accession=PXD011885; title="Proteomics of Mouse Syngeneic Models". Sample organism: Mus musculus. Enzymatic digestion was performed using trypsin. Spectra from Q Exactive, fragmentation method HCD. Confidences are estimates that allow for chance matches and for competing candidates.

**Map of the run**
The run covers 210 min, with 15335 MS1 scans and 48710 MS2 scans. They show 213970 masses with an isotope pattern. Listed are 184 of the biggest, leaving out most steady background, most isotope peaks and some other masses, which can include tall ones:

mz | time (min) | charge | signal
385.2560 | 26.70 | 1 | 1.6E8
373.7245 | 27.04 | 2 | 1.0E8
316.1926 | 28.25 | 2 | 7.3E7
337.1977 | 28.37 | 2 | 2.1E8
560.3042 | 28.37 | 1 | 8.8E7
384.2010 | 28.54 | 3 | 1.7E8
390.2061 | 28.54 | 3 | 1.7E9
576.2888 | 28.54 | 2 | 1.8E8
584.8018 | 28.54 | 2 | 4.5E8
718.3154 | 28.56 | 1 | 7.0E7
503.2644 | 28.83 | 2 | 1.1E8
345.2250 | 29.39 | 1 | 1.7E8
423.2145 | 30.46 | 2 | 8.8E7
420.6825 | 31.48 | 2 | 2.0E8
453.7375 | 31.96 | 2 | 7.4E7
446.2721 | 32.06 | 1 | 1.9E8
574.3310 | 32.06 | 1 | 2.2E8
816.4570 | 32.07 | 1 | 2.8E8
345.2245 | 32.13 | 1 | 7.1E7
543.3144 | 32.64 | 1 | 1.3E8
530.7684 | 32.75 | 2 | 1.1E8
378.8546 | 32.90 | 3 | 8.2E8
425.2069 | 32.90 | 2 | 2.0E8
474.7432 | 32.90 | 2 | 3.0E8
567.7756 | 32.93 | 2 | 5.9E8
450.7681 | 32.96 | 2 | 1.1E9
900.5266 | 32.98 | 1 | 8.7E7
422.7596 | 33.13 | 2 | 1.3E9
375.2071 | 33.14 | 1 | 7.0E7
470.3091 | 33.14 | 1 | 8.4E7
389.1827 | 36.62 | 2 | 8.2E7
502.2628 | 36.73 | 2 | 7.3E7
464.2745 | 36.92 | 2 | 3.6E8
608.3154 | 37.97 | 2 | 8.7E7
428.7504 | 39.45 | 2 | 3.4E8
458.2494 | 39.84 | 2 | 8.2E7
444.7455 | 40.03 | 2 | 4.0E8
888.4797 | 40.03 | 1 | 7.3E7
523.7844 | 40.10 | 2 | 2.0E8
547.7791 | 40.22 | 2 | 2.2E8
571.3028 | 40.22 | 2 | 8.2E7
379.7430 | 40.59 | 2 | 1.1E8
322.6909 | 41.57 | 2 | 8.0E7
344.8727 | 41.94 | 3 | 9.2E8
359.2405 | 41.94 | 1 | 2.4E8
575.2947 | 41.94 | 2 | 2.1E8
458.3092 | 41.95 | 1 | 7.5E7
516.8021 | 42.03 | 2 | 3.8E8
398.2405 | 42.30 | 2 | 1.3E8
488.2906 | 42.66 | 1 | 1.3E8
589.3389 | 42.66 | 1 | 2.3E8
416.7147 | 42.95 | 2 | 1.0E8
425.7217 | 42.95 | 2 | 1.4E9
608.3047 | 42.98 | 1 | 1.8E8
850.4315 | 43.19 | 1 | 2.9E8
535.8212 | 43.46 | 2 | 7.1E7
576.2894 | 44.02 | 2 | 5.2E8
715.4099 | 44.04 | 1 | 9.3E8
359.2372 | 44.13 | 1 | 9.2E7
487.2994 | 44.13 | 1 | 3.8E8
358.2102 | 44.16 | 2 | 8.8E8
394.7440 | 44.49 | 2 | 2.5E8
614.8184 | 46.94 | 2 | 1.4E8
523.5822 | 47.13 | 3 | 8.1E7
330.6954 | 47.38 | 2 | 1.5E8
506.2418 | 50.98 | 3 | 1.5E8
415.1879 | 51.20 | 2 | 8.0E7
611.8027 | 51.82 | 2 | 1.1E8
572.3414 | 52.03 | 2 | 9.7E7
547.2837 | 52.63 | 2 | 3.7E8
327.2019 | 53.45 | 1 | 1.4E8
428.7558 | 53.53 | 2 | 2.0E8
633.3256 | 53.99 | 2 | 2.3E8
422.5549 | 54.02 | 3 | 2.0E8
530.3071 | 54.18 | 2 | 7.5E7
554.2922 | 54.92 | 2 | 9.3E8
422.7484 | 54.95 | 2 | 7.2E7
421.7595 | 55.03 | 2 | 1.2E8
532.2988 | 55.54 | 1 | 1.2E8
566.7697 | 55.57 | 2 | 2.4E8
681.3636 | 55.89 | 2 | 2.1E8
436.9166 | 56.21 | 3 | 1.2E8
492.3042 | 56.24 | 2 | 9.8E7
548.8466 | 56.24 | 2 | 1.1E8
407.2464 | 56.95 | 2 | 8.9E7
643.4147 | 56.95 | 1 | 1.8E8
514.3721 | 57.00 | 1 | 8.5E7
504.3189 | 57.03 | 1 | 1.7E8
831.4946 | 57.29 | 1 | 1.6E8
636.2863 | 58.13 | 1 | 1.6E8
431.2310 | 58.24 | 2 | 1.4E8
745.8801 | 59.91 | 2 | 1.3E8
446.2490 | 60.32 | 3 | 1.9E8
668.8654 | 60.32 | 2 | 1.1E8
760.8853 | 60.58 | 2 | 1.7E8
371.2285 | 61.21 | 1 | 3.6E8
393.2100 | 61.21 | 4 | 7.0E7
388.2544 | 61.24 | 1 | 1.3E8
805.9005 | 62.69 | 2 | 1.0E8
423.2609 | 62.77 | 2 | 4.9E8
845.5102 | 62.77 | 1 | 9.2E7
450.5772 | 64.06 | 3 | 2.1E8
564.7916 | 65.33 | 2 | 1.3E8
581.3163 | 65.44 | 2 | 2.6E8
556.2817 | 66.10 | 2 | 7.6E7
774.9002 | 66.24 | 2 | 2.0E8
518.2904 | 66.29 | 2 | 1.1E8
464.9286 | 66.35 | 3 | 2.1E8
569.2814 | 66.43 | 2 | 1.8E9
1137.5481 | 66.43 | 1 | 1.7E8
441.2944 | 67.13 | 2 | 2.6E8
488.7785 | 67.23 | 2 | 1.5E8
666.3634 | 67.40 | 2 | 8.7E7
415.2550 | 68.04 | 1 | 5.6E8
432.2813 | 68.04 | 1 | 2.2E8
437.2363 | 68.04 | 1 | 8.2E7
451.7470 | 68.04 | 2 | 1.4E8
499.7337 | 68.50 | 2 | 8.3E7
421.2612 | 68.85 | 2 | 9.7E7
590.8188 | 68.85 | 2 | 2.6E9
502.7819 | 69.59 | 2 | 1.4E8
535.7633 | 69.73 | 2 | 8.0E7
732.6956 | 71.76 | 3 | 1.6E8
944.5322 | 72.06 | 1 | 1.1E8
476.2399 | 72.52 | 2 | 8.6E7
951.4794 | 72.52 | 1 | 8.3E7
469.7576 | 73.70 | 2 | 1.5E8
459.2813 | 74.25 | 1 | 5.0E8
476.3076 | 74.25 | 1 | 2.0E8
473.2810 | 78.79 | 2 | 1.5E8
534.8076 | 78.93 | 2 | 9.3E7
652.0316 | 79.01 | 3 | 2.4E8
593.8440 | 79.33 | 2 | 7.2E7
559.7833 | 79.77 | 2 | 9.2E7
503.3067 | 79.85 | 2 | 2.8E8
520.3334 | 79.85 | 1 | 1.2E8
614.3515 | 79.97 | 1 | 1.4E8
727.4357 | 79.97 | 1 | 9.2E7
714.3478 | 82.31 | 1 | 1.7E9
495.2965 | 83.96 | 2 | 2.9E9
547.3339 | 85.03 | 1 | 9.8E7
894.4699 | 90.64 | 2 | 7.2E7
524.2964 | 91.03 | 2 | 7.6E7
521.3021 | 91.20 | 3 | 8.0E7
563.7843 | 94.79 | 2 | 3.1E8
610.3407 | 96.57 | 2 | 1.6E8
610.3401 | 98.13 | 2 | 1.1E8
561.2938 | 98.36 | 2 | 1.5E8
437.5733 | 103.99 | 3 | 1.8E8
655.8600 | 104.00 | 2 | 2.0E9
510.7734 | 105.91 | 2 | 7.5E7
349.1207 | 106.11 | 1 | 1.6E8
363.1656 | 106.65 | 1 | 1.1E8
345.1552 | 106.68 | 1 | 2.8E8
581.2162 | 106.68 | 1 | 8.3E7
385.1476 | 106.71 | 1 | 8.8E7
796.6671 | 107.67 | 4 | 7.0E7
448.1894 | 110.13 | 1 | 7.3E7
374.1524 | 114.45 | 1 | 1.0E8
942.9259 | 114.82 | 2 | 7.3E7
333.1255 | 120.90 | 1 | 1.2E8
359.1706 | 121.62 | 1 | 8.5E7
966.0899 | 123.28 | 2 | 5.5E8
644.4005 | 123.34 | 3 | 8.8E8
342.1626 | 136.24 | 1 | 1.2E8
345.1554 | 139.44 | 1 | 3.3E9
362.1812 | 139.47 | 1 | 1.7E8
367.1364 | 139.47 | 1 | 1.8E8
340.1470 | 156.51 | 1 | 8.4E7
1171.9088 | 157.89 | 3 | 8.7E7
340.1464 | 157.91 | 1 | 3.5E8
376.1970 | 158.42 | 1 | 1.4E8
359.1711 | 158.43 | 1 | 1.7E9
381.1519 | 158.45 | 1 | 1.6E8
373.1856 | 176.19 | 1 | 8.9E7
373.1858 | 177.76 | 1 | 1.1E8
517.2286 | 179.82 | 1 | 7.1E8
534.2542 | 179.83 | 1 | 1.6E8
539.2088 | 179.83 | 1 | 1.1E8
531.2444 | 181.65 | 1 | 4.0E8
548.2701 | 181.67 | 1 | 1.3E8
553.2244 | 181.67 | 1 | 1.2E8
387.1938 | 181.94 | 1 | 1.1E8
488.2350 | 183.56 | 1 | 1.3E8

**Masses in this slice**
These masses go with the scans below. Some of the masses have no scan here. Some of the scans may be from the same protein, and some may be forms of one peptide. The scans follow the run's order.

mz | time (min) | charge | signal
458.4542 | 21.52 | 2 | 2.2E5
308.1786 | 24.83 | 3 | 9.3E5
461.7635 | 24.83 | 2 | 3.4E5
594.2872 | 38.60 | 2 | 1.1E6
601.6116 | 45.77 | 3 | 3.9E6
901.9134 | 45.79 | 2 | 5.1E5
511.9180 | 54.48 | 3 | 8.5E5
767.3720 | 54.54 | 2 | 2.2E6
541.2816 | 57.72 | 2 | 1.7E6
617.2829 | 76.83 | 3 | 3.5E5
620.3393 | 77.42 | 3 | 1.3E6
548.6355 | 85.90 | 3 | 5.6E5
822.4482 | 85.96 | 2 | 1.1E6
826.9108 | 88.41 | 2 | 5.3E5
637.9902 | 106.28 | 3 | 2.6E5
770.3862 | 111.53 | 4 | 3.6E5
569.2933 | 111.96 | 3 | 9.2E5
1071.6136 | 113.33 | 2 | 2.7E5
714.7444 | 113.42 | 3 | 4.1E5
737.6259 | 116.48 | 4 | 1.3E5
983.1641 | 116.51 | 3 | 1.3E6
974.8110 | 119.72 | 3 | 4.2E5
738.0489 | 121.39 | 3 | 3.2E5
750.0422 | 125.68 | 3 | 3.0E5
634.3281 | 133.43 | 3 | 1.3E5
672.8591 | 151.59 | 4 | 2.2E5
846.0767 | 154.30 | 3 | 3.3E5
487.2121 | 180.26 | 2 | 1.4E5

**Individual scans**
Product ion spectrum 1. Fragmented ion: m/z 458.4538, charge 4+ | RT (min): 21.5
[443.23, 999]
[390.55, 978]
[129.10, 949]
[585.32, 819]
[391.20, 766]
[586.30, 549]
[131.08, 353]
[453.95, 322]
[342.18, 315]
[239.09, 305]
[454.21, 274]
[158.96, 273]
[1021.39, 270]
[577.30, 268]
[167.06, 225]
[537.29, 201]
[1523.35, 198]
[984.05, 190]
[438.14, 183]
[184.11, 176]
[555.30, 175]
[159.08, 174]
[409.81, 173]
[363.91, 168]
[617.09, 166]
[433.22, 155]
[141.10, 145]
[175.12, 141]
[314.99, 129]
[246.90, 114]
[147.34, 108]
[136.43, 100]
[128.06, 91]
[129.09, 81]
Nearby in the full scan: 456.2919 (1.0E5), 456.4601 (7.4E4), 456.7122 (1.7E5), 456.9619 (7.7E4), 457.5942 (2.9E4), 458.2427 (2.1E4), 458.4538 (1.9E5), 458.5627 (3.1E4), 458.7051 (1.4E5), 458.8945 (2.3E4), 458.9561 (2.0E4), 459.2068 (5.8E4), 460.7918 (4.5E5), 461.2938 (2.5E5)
Suggested sequence: no reliable match

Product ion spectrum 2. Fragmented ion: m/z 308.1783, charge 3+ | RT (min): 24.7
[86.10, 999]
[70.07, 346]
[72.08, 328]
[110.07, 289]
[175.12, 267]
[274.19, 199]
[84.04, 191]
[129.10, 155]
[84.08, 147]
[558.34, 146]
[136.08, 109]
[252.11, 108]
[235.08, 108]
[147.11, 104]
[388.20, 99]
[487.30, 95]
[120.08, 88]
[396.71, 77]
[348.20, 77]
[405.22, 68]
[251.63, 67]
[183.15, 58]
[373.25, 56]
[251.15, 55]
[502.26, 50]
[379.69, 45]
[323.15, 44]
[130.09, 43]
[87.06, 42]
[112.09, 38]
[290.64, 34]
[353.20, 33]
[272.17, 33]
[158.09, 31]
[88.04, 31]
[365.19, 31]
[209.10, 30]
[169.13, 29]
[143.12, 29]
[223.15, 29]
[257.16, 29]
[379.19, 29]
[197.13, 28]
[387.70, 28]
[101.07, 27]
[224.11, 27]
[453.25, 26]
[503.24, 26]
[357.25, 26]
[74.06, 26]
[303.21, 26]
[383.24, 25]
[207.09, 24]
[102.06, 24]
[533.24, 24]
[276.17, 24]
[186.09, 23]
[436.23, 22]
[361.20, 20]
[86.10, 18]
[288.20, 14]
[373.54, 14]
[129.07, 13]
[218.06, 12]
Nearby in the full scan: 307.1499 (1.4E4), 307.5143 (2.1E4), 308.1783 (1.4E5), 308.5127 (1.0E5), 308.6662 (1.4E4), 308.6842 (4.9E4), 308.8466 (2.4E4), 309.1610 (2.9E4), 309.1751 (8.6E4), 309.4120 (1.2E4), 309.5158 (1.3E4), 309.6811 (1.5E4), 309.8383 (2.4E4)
Suggested sequence: LNHANVVR
Conf.: high
Fragment ions:
m/z 72.08: imm(V)
m/z 86.10: imm(L/I)
m/z 87.06: imm(N)
m/z 110.07: imm(H)
m/z 112.09: imm(R-NH3)
m/z 158.09: y1-NH3
m/z 175.12: y1
m/z 186.09: internal-AN
m/z 209.10: internal-HA
m/z 224.11: internal-NH-CO
m/z 252.11: internal-NH
m/z 257.16: y2-NH3
m/z 274.19: y2
m/z 323.15: internal-NHA
m/z 348.20: y6²⁺
m/z 365.19: b3
m/z 373.25: y3
m/z 396.71: y7-NH3²⁺
m/z 405.22: y7²⁺
m/z 436.23: b4
m/z 487.30: y4
m/z 533.24: b5-NH3
m/z 558.34: y5

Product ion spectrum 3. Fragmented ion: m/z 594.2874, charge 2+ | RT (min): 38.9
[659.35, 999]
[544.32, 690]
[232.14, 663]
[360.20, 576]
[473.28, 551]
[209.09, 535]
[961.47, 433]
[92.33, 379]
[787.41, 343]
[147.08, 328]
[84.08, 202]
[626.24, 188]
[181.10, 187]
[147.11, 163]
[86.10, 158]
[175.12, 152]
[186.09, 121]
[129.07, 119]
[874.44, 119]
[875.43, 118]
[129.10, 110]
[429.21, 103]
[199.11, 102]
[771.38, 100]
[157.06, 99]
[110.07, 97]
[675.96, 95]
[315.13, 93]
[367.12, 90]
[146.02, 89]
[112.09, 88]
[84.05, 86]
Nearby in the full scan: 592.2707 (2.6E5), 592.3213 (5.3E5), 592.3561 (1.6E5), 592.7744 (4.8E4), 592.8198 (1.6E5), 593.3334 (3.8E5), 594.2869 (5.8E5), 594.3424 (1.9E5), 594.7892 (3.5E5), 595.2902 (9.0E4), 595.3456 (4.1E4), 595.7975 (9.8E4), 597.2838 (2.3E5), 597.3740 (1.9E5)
Suggested sequence: EPSSQDALQGR
Conf.: high
Fragment ions:
m/z 84.05: imm(E-H2O)
m/z 86.10: imm(L/I)
m/z 112.09: imm(R-NH3)
m/z 175.12: y1
m/z 186.09: internal-QG
m/z 199.11: a2
m/z 209.09: b2-H2O
m/z 232.14: y2
m/z 315.13: internal-QDA
m/z 360.20: y3
m/z 429.21: y8-NH3²⁺
m/z 473.28: y4
m/z 544.32: y5
m/z 626.24: b6-H2O
m/z 659.35: y6
m/z 787.41: y7
m/z 874.44: y8
m/z 961.47: y9

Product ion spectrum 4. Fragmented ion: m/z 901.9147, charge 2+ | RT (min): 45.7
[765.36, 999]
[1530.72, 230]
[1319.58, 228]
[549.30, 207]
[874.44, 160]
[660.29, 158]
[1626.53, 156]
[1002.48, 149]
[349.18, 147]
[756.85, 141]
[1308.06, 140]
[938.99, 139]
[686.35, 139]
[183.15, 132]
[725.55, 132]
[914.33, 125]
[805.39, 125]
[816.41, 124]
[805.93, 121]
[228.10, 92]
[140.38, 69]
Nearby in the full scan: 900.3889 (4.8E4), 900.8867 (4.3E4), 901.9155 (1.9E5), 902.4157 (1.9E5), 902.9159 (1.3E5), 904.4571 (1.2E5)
Suggested sequence: DGTPLSDDQSTHTVSSR
Conf.: fairly high
Fragment ions:
m/z 349.18: y3
m/z 549.30: y5
m/z 660.29: y12²⁺
m/z 686.35: y6
m/z 756.85: y14-NH3²⁺
m/z 765.36: y14²⁺
m/z 874.44: y8
m/z 1002.48: y9
m/z 1319.58: y12

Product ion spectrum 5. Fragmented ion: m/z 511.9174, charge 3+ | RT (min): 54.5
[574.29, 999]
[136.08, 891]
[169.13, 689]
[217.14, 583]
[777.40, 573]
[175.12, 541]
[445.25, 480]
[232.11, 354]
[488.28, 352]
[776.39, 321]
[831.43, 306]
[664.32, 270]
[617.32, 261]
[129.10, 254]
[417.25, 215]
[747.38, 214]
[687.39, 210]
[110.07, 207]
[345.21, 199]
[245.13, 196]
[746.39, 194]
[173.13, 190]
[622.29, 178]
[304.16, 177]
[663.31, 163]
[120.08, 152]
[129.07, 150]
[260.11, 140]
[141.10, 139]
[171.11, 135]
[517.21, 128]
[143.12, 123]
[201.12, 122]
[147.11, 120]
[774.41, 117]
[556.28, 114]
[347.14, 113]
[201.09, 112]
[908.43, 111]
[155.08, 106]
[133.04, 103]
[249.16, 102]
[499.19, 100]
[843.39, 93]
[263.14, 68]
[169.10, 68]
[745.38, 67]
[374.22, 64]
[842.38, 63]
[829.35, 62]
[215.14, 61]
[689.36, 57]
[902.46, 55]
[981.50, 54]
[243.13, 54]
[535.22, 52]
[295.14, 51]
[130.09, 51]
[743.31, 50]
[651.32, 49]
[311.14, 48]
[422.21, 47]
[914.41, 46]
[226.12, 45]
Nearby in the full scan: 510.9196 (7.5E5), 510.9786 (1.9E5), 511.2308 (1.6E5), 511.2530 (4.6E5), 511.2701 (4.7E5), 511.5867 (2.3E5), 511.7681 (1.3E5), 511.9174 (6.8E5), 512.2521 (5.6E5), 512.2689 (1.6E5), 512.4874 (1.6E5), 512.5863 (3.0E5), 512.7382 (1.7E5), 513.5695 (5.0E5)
Suggested sequence: C[+57.0215]VSSTPAGSIEAQAR
Conf.: high
Fragment ions:
m/z 133.04: a1
m/z 175.12: y1
m/z 226.12: internal-PAG
m/z 232.11: a2
m/z 260.11: b2
m/z 347.14: b3
m/z 374.22: y3
m/z 445.25: y4
m/z 517.21: b5-H2O
m/z 535.22: b5
m/z 556.28: y5-H2O
m/z 574.29: y5
m/z 774.41: y7
m/z 829.35: b9-H2O
m/z 831.43: y8
m/z 902.46: y9

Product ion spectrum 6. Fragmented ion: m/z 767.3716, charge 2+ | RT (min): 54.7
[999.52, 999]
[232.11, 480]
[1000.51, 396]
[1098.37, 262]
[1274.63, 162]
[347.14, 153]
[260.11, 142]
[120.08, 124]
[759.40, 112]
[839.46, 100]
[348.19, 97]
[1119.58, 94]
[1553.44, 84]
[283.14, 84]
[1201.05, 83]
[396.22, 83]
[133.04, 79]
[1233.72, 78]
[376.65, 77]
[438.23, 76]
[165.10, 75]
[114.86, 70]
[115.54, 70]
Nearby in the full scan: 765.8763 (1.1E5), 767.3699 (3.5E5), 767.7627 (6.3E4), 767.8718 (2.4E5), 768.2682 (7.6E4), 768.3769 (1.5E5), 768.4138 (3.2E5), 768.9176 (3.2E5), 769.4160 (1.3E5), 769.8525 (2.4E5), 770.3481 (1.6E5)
Suggested sequence: C[+57.0215]VSSTPAGSIEAQAR
Conf.: low
Fragment ions:
m/z 133.04: a1
m/z 232.11: a2
m/z 260.11: b2
m/z 347.14: b3
m/z 999.52: y10
m/z 1274.63: y13

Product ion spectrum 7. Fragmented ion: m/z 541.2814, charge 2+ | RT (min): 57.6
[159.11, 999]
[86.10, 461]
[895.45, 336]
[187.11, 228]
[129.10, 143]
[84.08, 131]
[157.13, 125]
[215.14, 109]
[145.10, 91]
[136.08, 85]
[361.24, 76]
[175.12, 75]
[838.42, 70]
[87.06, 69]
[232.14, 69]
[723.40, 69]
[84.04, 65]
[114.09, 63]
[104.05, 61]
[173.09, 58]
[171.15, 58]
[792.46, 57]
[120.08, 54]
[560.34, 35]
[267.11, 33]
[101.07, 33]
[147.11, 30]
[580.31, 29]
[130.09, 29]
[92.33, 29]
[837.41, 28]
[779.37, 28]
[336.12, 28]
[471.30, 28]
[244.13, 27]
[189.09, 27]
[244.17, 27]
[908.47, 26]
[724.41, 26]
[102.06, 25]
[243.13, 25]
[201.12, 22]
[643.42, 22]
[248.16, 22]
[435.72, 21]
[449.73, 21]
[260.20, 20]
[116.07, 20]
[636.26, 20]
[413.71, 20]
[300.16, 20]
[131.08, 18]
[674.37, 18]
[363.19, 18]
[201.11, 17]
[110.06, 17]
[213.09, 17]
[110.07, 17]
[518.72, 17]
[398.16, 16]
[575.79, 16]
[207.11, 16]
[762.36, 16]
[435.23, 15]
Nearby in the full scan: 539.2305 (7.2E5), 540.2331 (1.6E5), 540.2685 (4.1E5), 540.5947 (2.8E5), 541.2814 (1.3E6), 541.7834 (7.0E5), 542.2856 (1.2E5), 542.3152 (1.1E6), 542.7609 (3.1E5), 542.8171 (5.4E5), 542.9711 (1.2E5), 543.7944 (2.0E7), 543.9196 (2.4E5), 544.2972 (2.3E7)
Suggested sequence: SVGDYAQTLK
Conf.: high
Fragment ions:
m/z 84.04: imm(Q-NH3)
m/z 84.08: imm(K-NH3)
m/z 86.10: imm(L/I)
m/z 101.07: imm(Q)
m/z 129.10: y1-H2O
m/z 130.09: y1-NH3
m/z 136.08: imm(Y)
m/z 147.11: y1
m/z 159.11: a2
m/z 187.11: b2
m/z 215.14: internal-TL
m/z 244.13: b3
m/z 260.20: y2
m/z 336.12: internal-GDY
m/z 361.24: y3
m/z 560.34: y5
m/z 723.40: y6
m/z 838.42: y7
m/z 895.45: y8

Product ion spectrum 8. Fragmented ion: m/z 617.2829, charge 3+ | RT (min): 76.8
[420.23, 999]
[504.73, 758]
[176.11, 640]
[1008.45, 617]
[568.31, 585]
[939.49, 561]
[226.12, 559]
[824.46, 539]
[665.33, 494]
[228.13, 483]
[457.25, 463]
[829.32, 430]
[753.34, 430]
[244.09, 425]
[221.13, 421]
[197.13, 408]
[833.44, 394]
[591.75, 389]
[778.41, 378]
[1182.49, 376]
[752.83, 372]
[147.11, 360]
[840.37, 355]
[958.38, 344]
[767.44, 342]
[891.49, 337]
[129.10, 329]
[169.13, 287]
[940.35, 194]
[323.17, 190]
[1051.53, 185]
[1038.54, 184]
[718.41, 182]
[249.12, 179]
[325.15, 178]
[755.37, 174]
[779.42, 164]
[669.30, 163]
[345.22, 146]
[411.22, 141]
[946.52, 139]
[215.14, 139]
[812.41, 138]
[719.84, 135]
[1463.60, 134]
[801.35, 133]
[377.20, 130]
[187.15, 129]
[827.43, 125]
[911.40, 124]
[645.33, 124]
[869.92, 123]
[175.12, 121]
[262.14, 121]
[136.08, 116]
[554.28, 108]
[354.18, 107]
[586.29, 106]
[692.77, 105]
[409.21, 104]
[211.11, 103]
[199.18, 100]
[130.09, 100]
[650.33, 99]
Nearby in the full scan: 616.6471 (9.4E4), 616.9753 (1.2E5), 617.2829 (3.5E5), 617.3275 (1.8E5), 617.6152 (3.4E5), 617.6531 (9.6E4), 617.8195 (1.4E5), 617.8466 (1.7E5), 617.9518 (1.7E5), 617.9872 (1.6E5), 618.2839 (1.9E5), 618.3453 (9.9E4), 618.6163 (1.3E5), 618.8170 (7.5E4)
Suggested sequence: FTPPPQPQQC[+57.0215]MEFDK
Conf.: high
Fragment ions:
m/z 129.10: y1-H2O
m/z 130.09: y1-NH3
m/z 147.11: y1
m/z 221.13: a2
m/z 249.12: b2
m/z 262.14: y2
m/z 409.21: y3
m/z 591.75: y9²⁺
m/z 650.33: b6-H2O
m/z 669.30: y5
m/z 752.83: y12²⁺
m/z 753.34: y12²⁺+i
m/z 801.35: y13²⁺
m/z 829.32: y6
m/z 940.35: y7-NH3
m/z 1182.49: y9
Further peaks fit a co-eluting peptide: VPVDGPPIDIGR/2 at m/z 617.84, with y1 175.12, b2 197.13, y3 345.22, b4 411.22, y7 767.44, y8 824.46, y9 939.49

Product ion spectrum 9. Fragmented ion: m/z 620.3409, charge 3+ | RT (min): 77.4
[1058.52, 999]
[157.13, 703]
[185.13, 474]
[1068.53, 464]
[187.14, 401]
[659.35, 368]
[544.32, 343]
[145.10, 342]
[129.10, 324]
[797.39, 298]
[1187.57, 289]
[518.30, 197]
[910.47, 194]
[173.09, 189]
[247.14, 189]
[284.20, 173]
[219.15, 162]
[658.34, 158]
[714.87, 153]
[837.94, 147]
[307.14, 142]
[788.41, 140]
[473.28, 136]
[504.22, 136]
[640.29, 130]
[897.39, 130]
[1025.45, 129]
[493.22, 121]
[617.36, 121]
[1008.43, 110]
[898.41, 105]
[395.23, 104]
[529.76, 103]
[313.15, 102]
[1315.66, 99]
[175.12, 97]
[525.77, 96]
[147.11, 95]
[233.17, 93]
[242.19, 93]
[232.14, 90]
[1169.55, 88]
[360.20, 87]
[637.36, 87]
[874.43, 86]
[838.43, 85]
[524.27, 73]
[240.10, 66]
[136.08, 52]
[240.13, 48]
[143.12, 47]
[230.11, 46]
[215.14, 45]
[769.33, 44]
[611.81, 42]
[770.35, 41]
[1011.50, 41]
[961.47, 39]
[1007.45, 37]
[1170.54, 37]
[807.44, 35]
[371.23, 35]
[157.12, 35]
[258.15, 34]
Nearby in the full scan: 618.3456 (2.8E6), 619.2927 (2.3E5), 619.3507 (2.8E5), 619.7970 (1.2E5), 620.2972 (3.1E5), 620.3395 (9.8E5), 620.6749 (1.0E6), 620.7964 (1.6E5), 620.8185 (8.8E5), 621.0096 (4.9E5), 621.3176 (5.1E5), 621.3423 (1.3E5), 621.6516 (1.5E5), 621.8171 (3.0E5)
Relative to scan 3, this peptide measures about 671.44 Da heavier. Recurring here: that scan's y1, y2, y3, y4, y5, y6, y8 and y9.
Suggested sequence: AIVFIKEPSSQDALQGR
Conf.: high
Fragment ions:
m/z 157.13: a2
m/z 175.12: y1
m/z 185.13: b2
m/z 219.15: internal-VF-CO
m/z 232.14: y2
m/z 240.13: internal-KE-H2O
m/z 242.19: internal-IK
m/z 247.14: internal-VF
m/z 258.15: internal-KE
m/z 284.20: b3
m/z 360.20: y3
m/z 371.23: internal-IKE
m/z 473.28: y4
m/z 518.30: internal-FIKE
m/z 529.76: y10²⁺
m/z 544.32: y5
m/z 659.35: y6
m/z 714.87: y13²⁺
m/z 788.41: y14²⁺
m/z 837.94: y15²⁺
m/z 874.43: y8
m/z 961.47: y9
m/z 1058.52: y10
m/z 1169.55: y11-H2O
m/z 1170.54: y11-NH3
m/z 1187.57: y11

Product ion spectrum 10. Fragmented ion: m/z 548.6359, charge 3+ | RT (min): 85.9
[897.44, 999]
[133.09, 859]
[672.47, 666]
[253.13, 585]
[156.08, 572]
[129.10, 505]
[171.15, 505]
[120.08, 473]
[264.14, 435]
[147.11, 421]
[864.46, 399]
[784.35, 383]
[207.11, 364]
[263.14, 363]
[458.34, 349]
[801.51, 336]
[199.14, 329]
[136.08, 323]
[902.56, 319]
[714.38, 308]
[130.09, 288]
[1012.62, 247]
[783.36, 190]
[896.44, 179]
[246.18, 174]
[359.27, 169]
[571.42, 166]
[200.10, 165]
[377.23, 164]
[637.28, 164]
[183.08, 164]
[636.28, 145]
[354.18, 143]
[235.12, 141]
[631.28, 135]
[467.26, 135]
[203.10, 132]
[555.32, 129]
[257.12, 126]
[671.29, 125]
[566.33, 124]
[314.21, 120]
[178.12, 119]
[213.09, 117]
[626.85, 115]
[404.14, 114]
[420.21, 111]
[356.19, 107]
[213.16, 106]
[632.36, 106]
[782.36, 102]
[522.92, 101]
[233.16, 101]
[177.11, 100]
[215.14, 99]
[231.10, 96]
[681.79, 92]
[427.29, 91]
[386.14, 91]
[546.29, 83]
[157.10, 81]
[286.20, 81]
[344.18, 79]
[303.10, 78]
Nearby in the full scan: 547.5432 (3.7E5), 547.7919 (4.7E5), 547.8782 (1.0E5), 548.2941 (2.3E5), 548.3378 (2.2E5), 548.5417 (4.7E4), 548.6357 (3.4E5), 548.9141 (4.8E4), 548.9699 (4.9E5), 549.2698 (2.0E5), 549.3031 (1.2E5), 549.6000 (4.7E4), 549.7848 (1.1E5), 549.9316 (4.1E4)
Suggested sequence: AQGVEEGATETLVLVK
Conf.: high
Fragment ions:
m/z 129.10: y1-H2O
m/z 130.09: y1-NH3
m/z 147.11: y1
m/z 183.08: b2-NH3
m/z 200.10: b2
m/z 246.18: y2
m/z 257.12: b3
m/z 314.21: internal-TLV
m/z 344.18: internal-ETL
m/z 356.19: b4
m/z 359.27: y3
m/z 427.29: internal-TLVL
m/z 458.34: y4
m/z 571.42: y5
m/z 671.29: b7
m/z 672.47: y6
m/z 801.51: y7
m/z 902.56: y8

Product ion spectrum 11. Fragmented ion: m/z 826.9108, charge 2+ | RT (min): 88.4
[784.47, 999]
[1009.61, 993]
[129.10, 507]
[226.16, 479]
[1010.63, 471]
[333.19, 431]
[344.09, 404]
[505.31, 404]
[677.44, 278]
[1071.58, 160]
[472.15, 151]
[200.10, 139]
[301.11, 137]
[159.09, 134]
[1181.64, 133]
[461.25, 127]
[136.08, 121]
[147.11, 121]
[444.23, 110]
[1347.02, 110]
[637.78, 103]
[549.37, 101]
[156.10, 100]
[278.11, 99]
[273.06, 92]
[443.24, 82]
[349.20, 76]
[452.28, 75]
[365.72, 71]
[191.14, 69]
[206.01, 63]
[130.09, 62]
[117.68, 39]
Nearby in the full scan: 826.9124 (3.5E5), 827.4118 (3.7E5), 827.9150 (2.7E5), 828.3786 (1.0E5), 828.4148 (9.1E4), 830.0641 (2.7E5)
Suggested sequence: C[+39.9949]EAQGDPKPLIQWK
Conf.: medium
Fragment ions:
m/z 129.10: y1-H2O
m/z 130.09: y1-NH3
m/z 147.11: y1
m/z 159.09: imm(W)
m/z 200.10: internal-AQ
m/z 226.16: internal-PK
m/z 273.06: b2
m/z 301.11: internal-QGD
m/z 333.19: y2
m/z 344.09: b3
m/z 444.23: y3-NH3
m/z 452.28: internal-PLIQ
m/z 461.25: y3
m/z 472.15: b4
m/z 505.31: y8²⁺
m/z 677.44: internal-PKPLIQ
m/z 784.47: y6
m/z 1009.61: y8

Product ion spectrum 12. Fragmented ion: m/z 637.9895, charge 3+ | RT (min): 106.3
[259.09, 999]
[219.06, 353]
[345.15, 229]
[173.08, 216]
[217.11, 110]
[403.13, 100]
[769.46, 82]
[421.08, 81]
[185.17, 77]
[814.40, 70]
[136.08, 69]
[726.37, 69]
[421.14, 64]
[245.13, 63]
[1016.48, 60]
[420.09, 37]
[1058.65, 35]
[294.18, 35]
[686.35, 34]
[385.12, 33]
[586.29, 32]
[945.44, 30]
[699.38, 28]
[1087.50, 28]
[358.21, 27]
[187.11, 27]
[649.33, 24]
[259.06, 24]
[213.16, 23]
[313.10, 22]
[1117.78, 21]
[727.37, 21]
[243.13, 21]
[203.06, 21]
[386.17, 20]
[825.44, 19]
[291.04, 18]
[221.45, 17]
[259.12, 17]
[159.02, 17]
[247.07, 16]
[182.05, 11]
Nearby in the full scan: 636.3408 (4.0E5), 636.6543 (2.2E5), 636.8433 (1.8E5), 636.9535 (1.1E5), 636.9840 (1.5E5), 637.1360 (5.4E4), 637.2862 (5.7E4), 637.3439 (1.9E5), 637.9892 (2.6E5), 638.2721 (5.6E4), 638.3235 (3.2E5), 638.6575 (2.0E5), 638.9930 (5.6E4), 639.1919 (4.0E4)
Suggested sequence: LVQEGAQVAAMDLYEFK
Conf.: high
Fragment ions:
m/z 136.08: imm(Y)
m/z 185.17: a2
m/z 213.16: b2
m/z 294.18: y2
m/z 586.29: y4
m/z 699.38: y5
m/z 726.37: b7
m/z 814.40: y6
m/z 825.44: b8
m/z 945.44: y7
m/z 1016.48: y8
m/z 1087.50: y9

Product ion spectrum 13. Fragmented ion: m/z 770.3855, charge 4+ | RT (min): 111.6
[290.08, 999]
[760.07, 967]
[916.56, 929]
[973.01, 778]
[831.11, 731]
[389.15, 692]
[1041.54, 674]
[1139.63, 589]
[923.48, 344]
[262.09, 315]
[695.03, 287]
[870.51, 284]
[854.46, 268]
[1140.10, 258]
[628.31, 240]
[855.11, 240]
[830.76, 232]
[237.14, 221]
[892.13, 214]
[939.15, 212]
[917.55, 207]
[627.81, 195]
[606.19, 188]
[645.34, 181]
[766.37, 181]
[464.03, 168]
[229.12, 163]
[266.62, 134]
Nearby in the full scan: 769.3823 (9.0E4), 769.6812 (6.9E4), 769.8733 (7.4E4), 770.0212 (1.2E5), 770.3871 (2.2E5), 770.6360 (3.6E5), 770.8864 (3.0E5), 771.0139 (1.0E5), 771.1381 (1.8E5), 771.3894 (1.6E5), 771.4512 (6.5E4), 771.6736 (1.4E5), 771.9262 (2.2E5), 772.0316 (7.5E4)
Suggested sequence: C[+57.0215]EVEAPDPVHVYWLLNGVPVQDTERR
Conf.: fairly high
Fragment ions:
m/z 229.12: internal-EV
m/z 237.14: internal-VH
m/z 262.09: a2
m/z 290.08: b2
m/z 389.15: b3
m/z 760.07: y19³⁺
m/z 830.76: y21³⁺
m/z 854.46: y22³⁺
m/z 923.48: y15²⁺
m/z 973.01: y16²⁺
m/z 1041.54: y17²⁺
m/z 1139.63: y19²⁺

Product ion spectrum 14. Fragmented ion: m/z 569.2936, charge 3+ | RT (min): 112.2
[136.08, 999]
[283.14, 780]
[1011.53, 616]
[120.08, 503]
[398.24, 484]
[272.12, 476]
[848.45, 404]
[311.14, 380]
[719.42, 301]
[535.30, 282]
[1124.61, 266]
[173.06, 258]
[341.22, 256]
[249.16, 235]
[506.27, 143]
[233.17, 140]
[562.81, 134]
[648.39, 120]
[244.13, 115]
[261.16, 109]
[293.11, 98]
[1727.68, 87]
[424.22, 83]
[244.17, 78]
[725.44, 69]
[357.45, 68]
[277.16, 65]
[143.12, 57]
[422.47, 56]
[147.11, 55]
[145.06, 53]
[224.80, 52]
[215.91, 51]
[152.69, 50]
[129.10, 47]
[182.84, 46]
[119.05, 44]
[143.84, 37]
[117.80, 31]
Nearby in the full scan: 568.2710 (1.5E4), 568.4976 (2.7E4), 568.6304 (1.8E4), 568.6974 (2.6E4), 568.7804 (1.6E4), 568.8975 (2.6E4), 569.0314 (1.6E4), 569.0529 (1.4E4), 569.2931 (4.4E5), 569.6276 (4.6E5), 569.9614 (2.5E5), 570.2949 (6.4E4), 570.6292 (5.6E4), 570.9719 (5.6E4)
Suggested sequence: DGVYFLYEALHGPPK
Conf.: high
Fragment ions:
m/z 120.08: imm(F)
m/z 129.10: y1-H2O
m/z 136.08: imm(Y)
m/z 145.06: a2
m/z 147.11: y1
m/z 173.06: b2
m/z 233.17: internal-FL-CO
m/z 244.13: a3
m/z 244.17: y2
m/z 261.16: internal-FL
m/z 272.12: b3
m/z 283.14: internal-YF-CO
m/z 293.11: internal-YE
m/z 311.14: internal-YF
m/z 341.22: y3
m/z 398.24: y4
m/z 424.22: internal-YFL
m/z 506.27: y9²⁺
m/z 535.30: y5
m/z 562.81: y10²⁺
m/z 648.39: y6
m/z 719.42: y7
m/z 848.45: y8
m/z 1011.53: y9
m/z 1124.61: y10

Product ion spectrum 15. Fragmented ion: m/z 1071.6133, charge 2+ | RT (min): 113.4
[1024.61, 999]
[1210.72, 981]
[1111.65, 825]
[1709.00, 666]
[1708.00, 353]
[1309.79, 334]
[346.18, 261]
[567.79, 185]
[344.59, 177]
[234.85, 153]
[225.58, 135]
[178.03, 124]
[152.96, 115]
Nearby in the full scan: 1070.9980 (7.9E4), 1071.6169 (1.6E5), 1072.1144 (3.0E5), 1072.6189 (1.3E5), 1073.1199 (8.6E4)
Suggested sequence: YTVAPTSLVVSPGQQALLGLK
Conf.: fairly high
Fragment ions:
m/z 346.18: b3-H2O
m/z 1024.61: y10
m/z 1111.65: y11
m/z 1210.72: y12
m/z 1309.79: y13
m/z 1708.00: y17
m/z 1709.00: y17+i

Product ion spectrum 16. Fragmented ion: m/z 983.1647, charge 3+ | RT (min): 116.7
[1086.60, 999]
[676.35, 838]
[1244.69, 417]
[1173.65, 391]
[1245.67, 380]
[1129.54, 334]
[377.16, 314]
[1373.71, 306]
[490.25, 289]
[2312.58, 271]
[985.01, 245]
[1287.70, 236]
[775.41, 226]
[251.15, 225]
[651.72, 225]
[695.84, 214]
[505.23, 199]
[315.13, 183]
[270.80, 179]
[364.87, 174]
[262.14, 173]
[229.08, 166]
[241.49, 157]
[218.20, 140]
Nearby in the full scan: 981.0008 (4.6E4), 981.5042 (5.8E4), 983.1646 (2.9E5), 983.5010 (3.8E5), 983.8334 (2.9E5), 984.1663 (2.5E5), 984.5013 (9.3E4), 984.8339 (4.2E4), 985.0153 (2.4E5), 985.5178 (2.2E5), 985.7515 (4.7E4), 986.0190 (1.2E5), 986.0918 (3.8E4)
Suggested sequence: LHLQSTDYGNFLANEASPLTVSVIDDK
Conf.: fairly high
Fragment ions:
m/z 251.15: b2
m/z 262.14: y2
m/z 377.16: y3
m/z 490.25: y4
m/z 676.35: y6
m/z 775.41: y7
m/z 1086.60: y10
m/z 1129.54: b10
m/z 1173.65: y11
m/z 1244.69: y12
m/z 1373.71: y13

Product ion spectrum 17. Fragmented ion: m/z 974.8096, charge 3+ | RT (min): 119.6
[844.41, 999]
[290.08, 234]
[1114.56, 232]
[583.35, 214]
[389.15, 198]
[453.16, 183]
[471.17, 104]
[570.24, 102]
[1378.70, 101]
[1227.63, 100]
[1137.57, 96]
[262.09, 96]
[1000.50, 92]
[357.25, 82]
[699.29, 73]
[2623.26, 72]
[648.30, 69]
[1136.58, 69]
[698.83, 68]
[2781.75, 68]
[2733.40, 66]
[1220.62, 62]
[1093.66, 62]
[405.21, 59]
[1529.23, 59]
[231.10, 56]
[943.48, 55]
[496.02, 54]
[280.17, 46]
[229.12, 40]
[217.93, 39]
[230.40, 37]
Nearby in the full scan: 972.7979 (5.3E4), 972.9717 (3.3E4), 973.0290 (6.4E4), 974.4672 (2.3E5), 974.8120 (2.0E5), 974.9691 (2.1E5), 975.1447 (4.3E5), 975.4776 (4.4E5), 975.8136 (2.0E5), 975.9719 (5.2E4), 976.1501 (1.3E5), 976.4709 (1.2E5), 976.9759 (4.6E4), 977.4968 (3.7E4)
Suggested sequence: C[+57.0215]EVEAPDPVHVYWLLNGVPVQDTER
Conf.: fairly high
Fragment ions:
m/z 231.10: internal-TE
m/z 262.09: a2
m/z 290.08: b2
m/z 389.15: b3
m/z 405.21: y3
m/z 648.30: y5
m/z 844.41: y7
m/z 943.48: y8
m/z 1000.50: y9
m/z 1114.56: y10
m/z 1227.63: y11

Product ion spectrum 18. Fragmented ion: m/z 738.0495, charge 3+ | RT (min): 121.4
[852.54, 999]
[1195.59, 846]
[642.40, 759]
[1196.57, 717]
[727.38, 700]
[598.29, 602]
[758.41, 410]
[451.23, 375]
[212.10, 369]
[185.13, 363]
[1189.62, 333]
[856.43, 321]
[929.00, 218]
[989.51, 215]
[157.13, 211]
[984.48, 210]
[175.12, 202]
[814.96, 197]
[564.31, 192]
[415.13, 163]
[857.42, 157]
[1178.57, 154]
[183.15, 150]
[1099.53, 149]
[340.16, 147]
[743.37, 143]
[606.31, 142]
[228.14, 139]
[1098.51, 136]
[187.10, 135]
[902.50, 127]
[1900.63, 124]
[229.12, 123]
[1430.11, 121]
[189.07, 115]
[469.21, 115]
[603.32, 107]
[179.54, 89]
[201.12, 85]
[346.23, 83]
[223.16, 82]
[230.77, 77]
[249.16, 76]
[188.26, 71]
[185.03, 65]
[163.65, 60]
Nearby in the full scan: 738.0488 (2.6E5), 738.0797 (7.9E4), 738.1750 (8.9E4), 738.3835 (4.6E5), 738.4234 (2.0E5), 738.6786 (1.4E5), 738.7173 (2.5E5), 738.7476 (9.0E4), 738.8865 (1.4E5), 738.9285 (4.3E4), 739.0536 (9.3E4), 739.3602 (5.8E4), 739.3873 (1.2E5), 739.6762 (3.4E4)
Suggested sequence: AIVQYLDLTPNQEYLFER
Conf.: high
Fragment ions:
m/z 157.13: a2
m/z 175.12: y1
m/z 185.13: b2
m/z 340.16: internal-PNQ
m/z 451.23: y3
m/z 469.21: internal-PNQE
m/z 564.31: y4
m/z 598.29: y9²⁺
m/z 727.38: y5
m/z 856.43: y6
m/z 984.48: y7
m/z 1098.51: y8
m/z 1178.57: y9-NH3
m/z 1195.59: y9

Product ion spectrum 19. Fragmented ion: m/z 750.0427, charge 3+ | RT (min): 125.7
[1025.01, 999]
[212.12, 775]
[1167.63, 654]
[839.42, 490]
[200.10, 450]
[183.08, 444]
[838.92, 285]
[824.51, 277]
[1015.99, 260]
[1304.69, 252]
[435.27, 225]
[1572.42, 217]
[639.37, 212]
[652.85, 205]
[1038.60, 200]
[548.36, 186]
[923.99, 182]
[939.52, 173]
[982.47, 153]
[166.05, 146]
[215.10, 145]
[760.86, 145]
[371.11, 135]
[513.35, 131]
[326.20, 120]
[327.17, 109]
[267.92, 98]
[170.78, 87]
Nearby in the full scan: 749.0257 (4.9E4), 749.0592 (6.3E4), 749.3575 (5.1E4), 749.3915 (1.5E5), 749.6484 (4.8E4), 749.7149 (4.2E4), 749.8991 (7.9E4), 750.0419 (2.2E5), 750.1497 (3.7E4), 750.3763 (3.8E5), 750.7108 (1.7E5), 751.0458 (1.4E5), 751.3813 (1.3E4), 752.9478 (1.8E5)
Suggested sequence: AQSDGIWGEHEVDYILFLR
Conf.: high
Fragment ions:
m/z 183.08: b2-NH3
m/z 200.10: b2
m/z 215.10: internal-VD
m/z 435.27: y3
m/z 548.36: y4
m/z 652.85: y10²⁺
m/z 824.51: y6
m/z 838.92: y13²⁺
m/z 839.42: y13²⁺+i
m/z 923.99: y15²⁺
m/z 939.52: y7
m/z 1015.99: y17-H2O²⁺
m/z 1025.01: y17²⁺
m/z 1038.60: y8
m/z 1167.63: y9
m/z 1304.69: y10

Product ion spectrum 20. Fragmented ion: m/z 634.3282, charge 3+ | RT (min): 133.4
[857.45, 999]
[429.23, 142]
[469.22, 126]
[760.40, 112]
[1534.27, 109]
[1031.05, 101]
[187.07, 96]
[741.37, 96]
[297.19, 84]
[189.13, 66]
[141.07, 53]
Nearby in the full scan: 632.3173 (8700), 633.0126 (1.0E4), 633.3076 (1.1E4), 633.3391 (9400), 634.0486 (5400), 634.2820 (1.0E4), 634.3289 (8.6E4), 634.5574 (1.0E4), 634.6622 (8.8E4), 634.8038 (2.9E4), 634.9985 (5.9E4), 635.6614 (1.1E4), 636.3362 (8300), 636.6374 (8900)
Suggested sequence: GEPGGILC[+57.0215]FLPGWQEIK
Conf.: low
Fragment ions:
m/z 187.07: b2
m/z 429.23: y7²⁺
m/z 469.22: internal-PGWQ
m/z 760.40: y6
m/z 857.45: y7

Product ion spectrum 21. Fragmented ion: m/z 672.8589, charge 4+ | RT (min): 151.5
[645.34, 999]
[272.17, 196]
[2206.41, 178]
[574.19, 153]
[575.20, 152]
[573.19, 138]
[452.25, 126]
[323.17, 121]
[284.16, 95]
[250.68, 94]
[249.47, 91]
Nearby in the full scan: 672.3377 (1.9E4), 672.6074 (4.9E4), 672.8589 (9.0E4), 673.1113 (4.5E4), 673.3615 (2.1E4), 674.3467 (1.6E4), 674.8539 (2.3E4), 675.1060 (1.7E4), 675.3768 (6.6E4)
Suggested sequence: GPPIVLEATLHLAEIEDMLPFEPR with an M+1 precursor
Conf.: low
Fragment ions:
m/z 272.17: y2
m/z 323.17: y5²⁺
m/z 645.34: y5

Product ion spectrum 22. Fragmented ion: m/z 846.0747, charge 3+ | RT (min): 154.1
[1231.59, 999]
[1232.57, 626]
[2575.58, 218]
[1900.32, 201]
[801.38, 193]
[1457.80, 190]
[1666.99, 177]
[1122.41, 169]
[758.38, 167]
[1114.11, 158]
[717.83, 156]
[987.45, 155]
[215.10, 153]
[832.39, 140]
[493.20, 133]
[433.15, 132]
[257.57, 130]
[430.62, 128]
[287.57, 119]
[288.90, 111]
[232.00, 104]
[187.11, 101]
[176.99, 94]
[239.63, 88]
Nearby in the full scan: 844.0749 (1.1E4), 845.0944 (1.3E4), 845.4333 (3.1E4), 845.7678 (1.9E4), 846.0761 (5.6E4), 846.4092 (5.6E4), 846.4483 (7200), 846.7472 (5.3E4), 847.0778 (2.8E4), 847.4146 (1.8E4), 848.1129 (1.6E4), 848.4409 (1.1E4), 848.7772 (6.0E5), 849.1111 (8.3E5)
Suggested sequence: DVQMLDVYDLIPFDNPDGGVWK
Conf.: low
Fragment ions:
m/z 187.11: a2
m/z 215.10: b2
m/z 493.20: internal-DVYD
m/z 758.38: y7
m/z 801.38: b7
m/z 987.45: y9
m/z 1231.59: y11

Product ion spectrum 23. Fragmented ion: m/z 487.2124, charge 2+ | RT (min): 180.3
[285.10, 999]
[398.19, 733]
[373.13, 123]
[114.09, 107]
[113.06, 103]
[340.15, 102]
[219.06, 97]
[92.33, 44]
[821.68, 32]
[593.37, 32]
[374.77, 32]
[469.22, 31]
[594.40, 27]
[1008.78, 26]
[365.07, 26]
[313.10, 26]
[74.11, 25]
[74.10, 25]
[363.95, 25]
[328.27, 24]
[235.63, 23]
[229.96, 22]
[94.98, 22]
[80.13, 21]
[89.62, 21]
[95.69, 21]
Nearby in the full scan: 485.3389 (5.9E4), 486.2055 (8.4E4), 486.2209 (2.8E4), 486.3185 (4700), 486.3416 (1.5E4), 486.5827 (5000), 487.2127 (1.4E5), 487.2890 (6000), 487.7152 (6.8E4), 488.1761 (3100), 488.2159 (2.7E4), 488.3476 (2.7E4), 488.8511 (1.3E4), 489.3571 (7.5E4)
Suggested sequence: HM[+15.9949]SESPNR
Conf.: low
Fragment ions:
m/z 285.10: b2

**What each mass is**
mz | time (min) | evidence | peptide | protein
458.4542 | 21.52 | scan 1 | unassigned | -
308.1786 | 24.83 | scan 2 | LNHANVVR | Ptk7
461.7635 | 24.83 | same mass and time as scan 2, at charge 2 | LNHANVVR | Ptk7
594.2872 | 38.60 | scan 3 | EPSSQDALQGR | Ptk7
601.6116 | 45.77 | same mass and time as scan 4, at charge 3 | DGTPLSDDQSTHTVSSR | Ptk7
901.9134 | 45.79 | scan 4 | DGTPLSDDQSTHTVSSR | Ptk7
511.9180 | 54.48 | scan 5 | C[+57.0215]VSSTPAGSIEAQAR | Ptk7
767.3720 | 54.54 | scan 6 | C[+57.0215]VSSTPAGSIEAQAR (uncertain) | Ptk7, if the peptide is right
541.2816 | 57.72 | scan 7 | SVGDYAQTLK | Tmem209
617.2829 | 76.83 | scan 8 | FTPPPQPQQC[+57.0215]MEFDK | Ptk7
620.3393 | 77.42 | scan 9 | AIVFIKEPSSQDALQGR | Ptk7
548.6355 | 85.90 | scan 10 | AQGVEEGATETLVLVK | Ptk7
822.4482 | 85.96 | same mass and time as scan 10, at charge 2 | AQGVEEGATETLVLVK | Ptk7
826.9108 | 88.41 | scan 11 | C[+39.9949]EAQGDPKPLIQWK (uncertain) | Ptk7, if the peptide is right
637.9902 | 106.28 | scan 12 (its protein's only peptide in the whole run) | LVQEGAQVAAMDLYEFK | Apobec3 (rests on one peptide)
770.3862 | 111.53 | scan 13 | C[+57.0215]EVEAPDPVHVYWLLNGVPVQDTERR | Ptk7
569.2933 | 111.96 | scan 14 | DGVYFLYEALHGPPK | Adss2
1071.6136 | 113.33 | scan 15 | YTVAPTSLVVSPGQQALLGLK | Tmem209
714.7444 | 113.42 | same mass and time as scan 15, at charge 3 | YTVAPTSLVVSPGQQALLGLK | Tmem209
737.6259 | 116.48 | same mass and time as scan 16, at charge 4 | LHLQSTDYGNFLANEASPLTVSVIDDK | Atp6v0d1
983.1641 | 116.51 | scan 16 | LHLQSTDYGNFLANEASPLTVSVIDDK | Atp6v0d1
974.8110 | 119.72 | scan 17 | C[+57.0215]EVEAPDPVHVYWLLNGVPVQDTER | Ptk7
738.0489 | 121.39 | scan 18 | AIVQYLDLTPNQEYLFER | Tmem209
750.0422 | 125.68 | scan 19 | AQSDGIWGEHEVDYILFLR | Idi1
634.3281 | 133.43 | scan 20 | GEPGGILC[+57.0215]FLPGWQEIK (uncertain) | Dhx30, if the peptide is right
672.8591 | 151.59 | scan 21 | GPPIVLEATLHLAEIEDMLPFEPR with an M+1 precursor (uncertain) | Ptk7, if the peptide is right
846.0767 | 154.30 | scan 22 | DVQMLDVYDLIPFDNPDGGVWK (uncertain) | Man2a1, if the peptide is right
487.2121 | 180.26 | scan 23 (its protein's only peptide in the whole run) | HM[+15.9949]SESPNR (uncertain) | Ppig, if the peptide is right (rests on one peptide)

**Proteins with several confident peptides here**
- Scans 2, 3, 4, 5, 8, 9, 10, 13 and 17: 9 peptides of Inactive tyrosine-protein kinase 7 (Ptk7, Q8BKG3). These scans cover residues 23-39, 45-70, 157-173, 473-487, 496-510, 807-822 and 845-852 of its 1062 residues. Scans 6, 11 and 21 may belong here too.
- Scans 7, 15 and 18: 3 peptides of Transmembrane protein 209 (Tmem209, Q8BRG8). These scans cover residues 88-108, 278-287 and 396-413 of its 561 residues.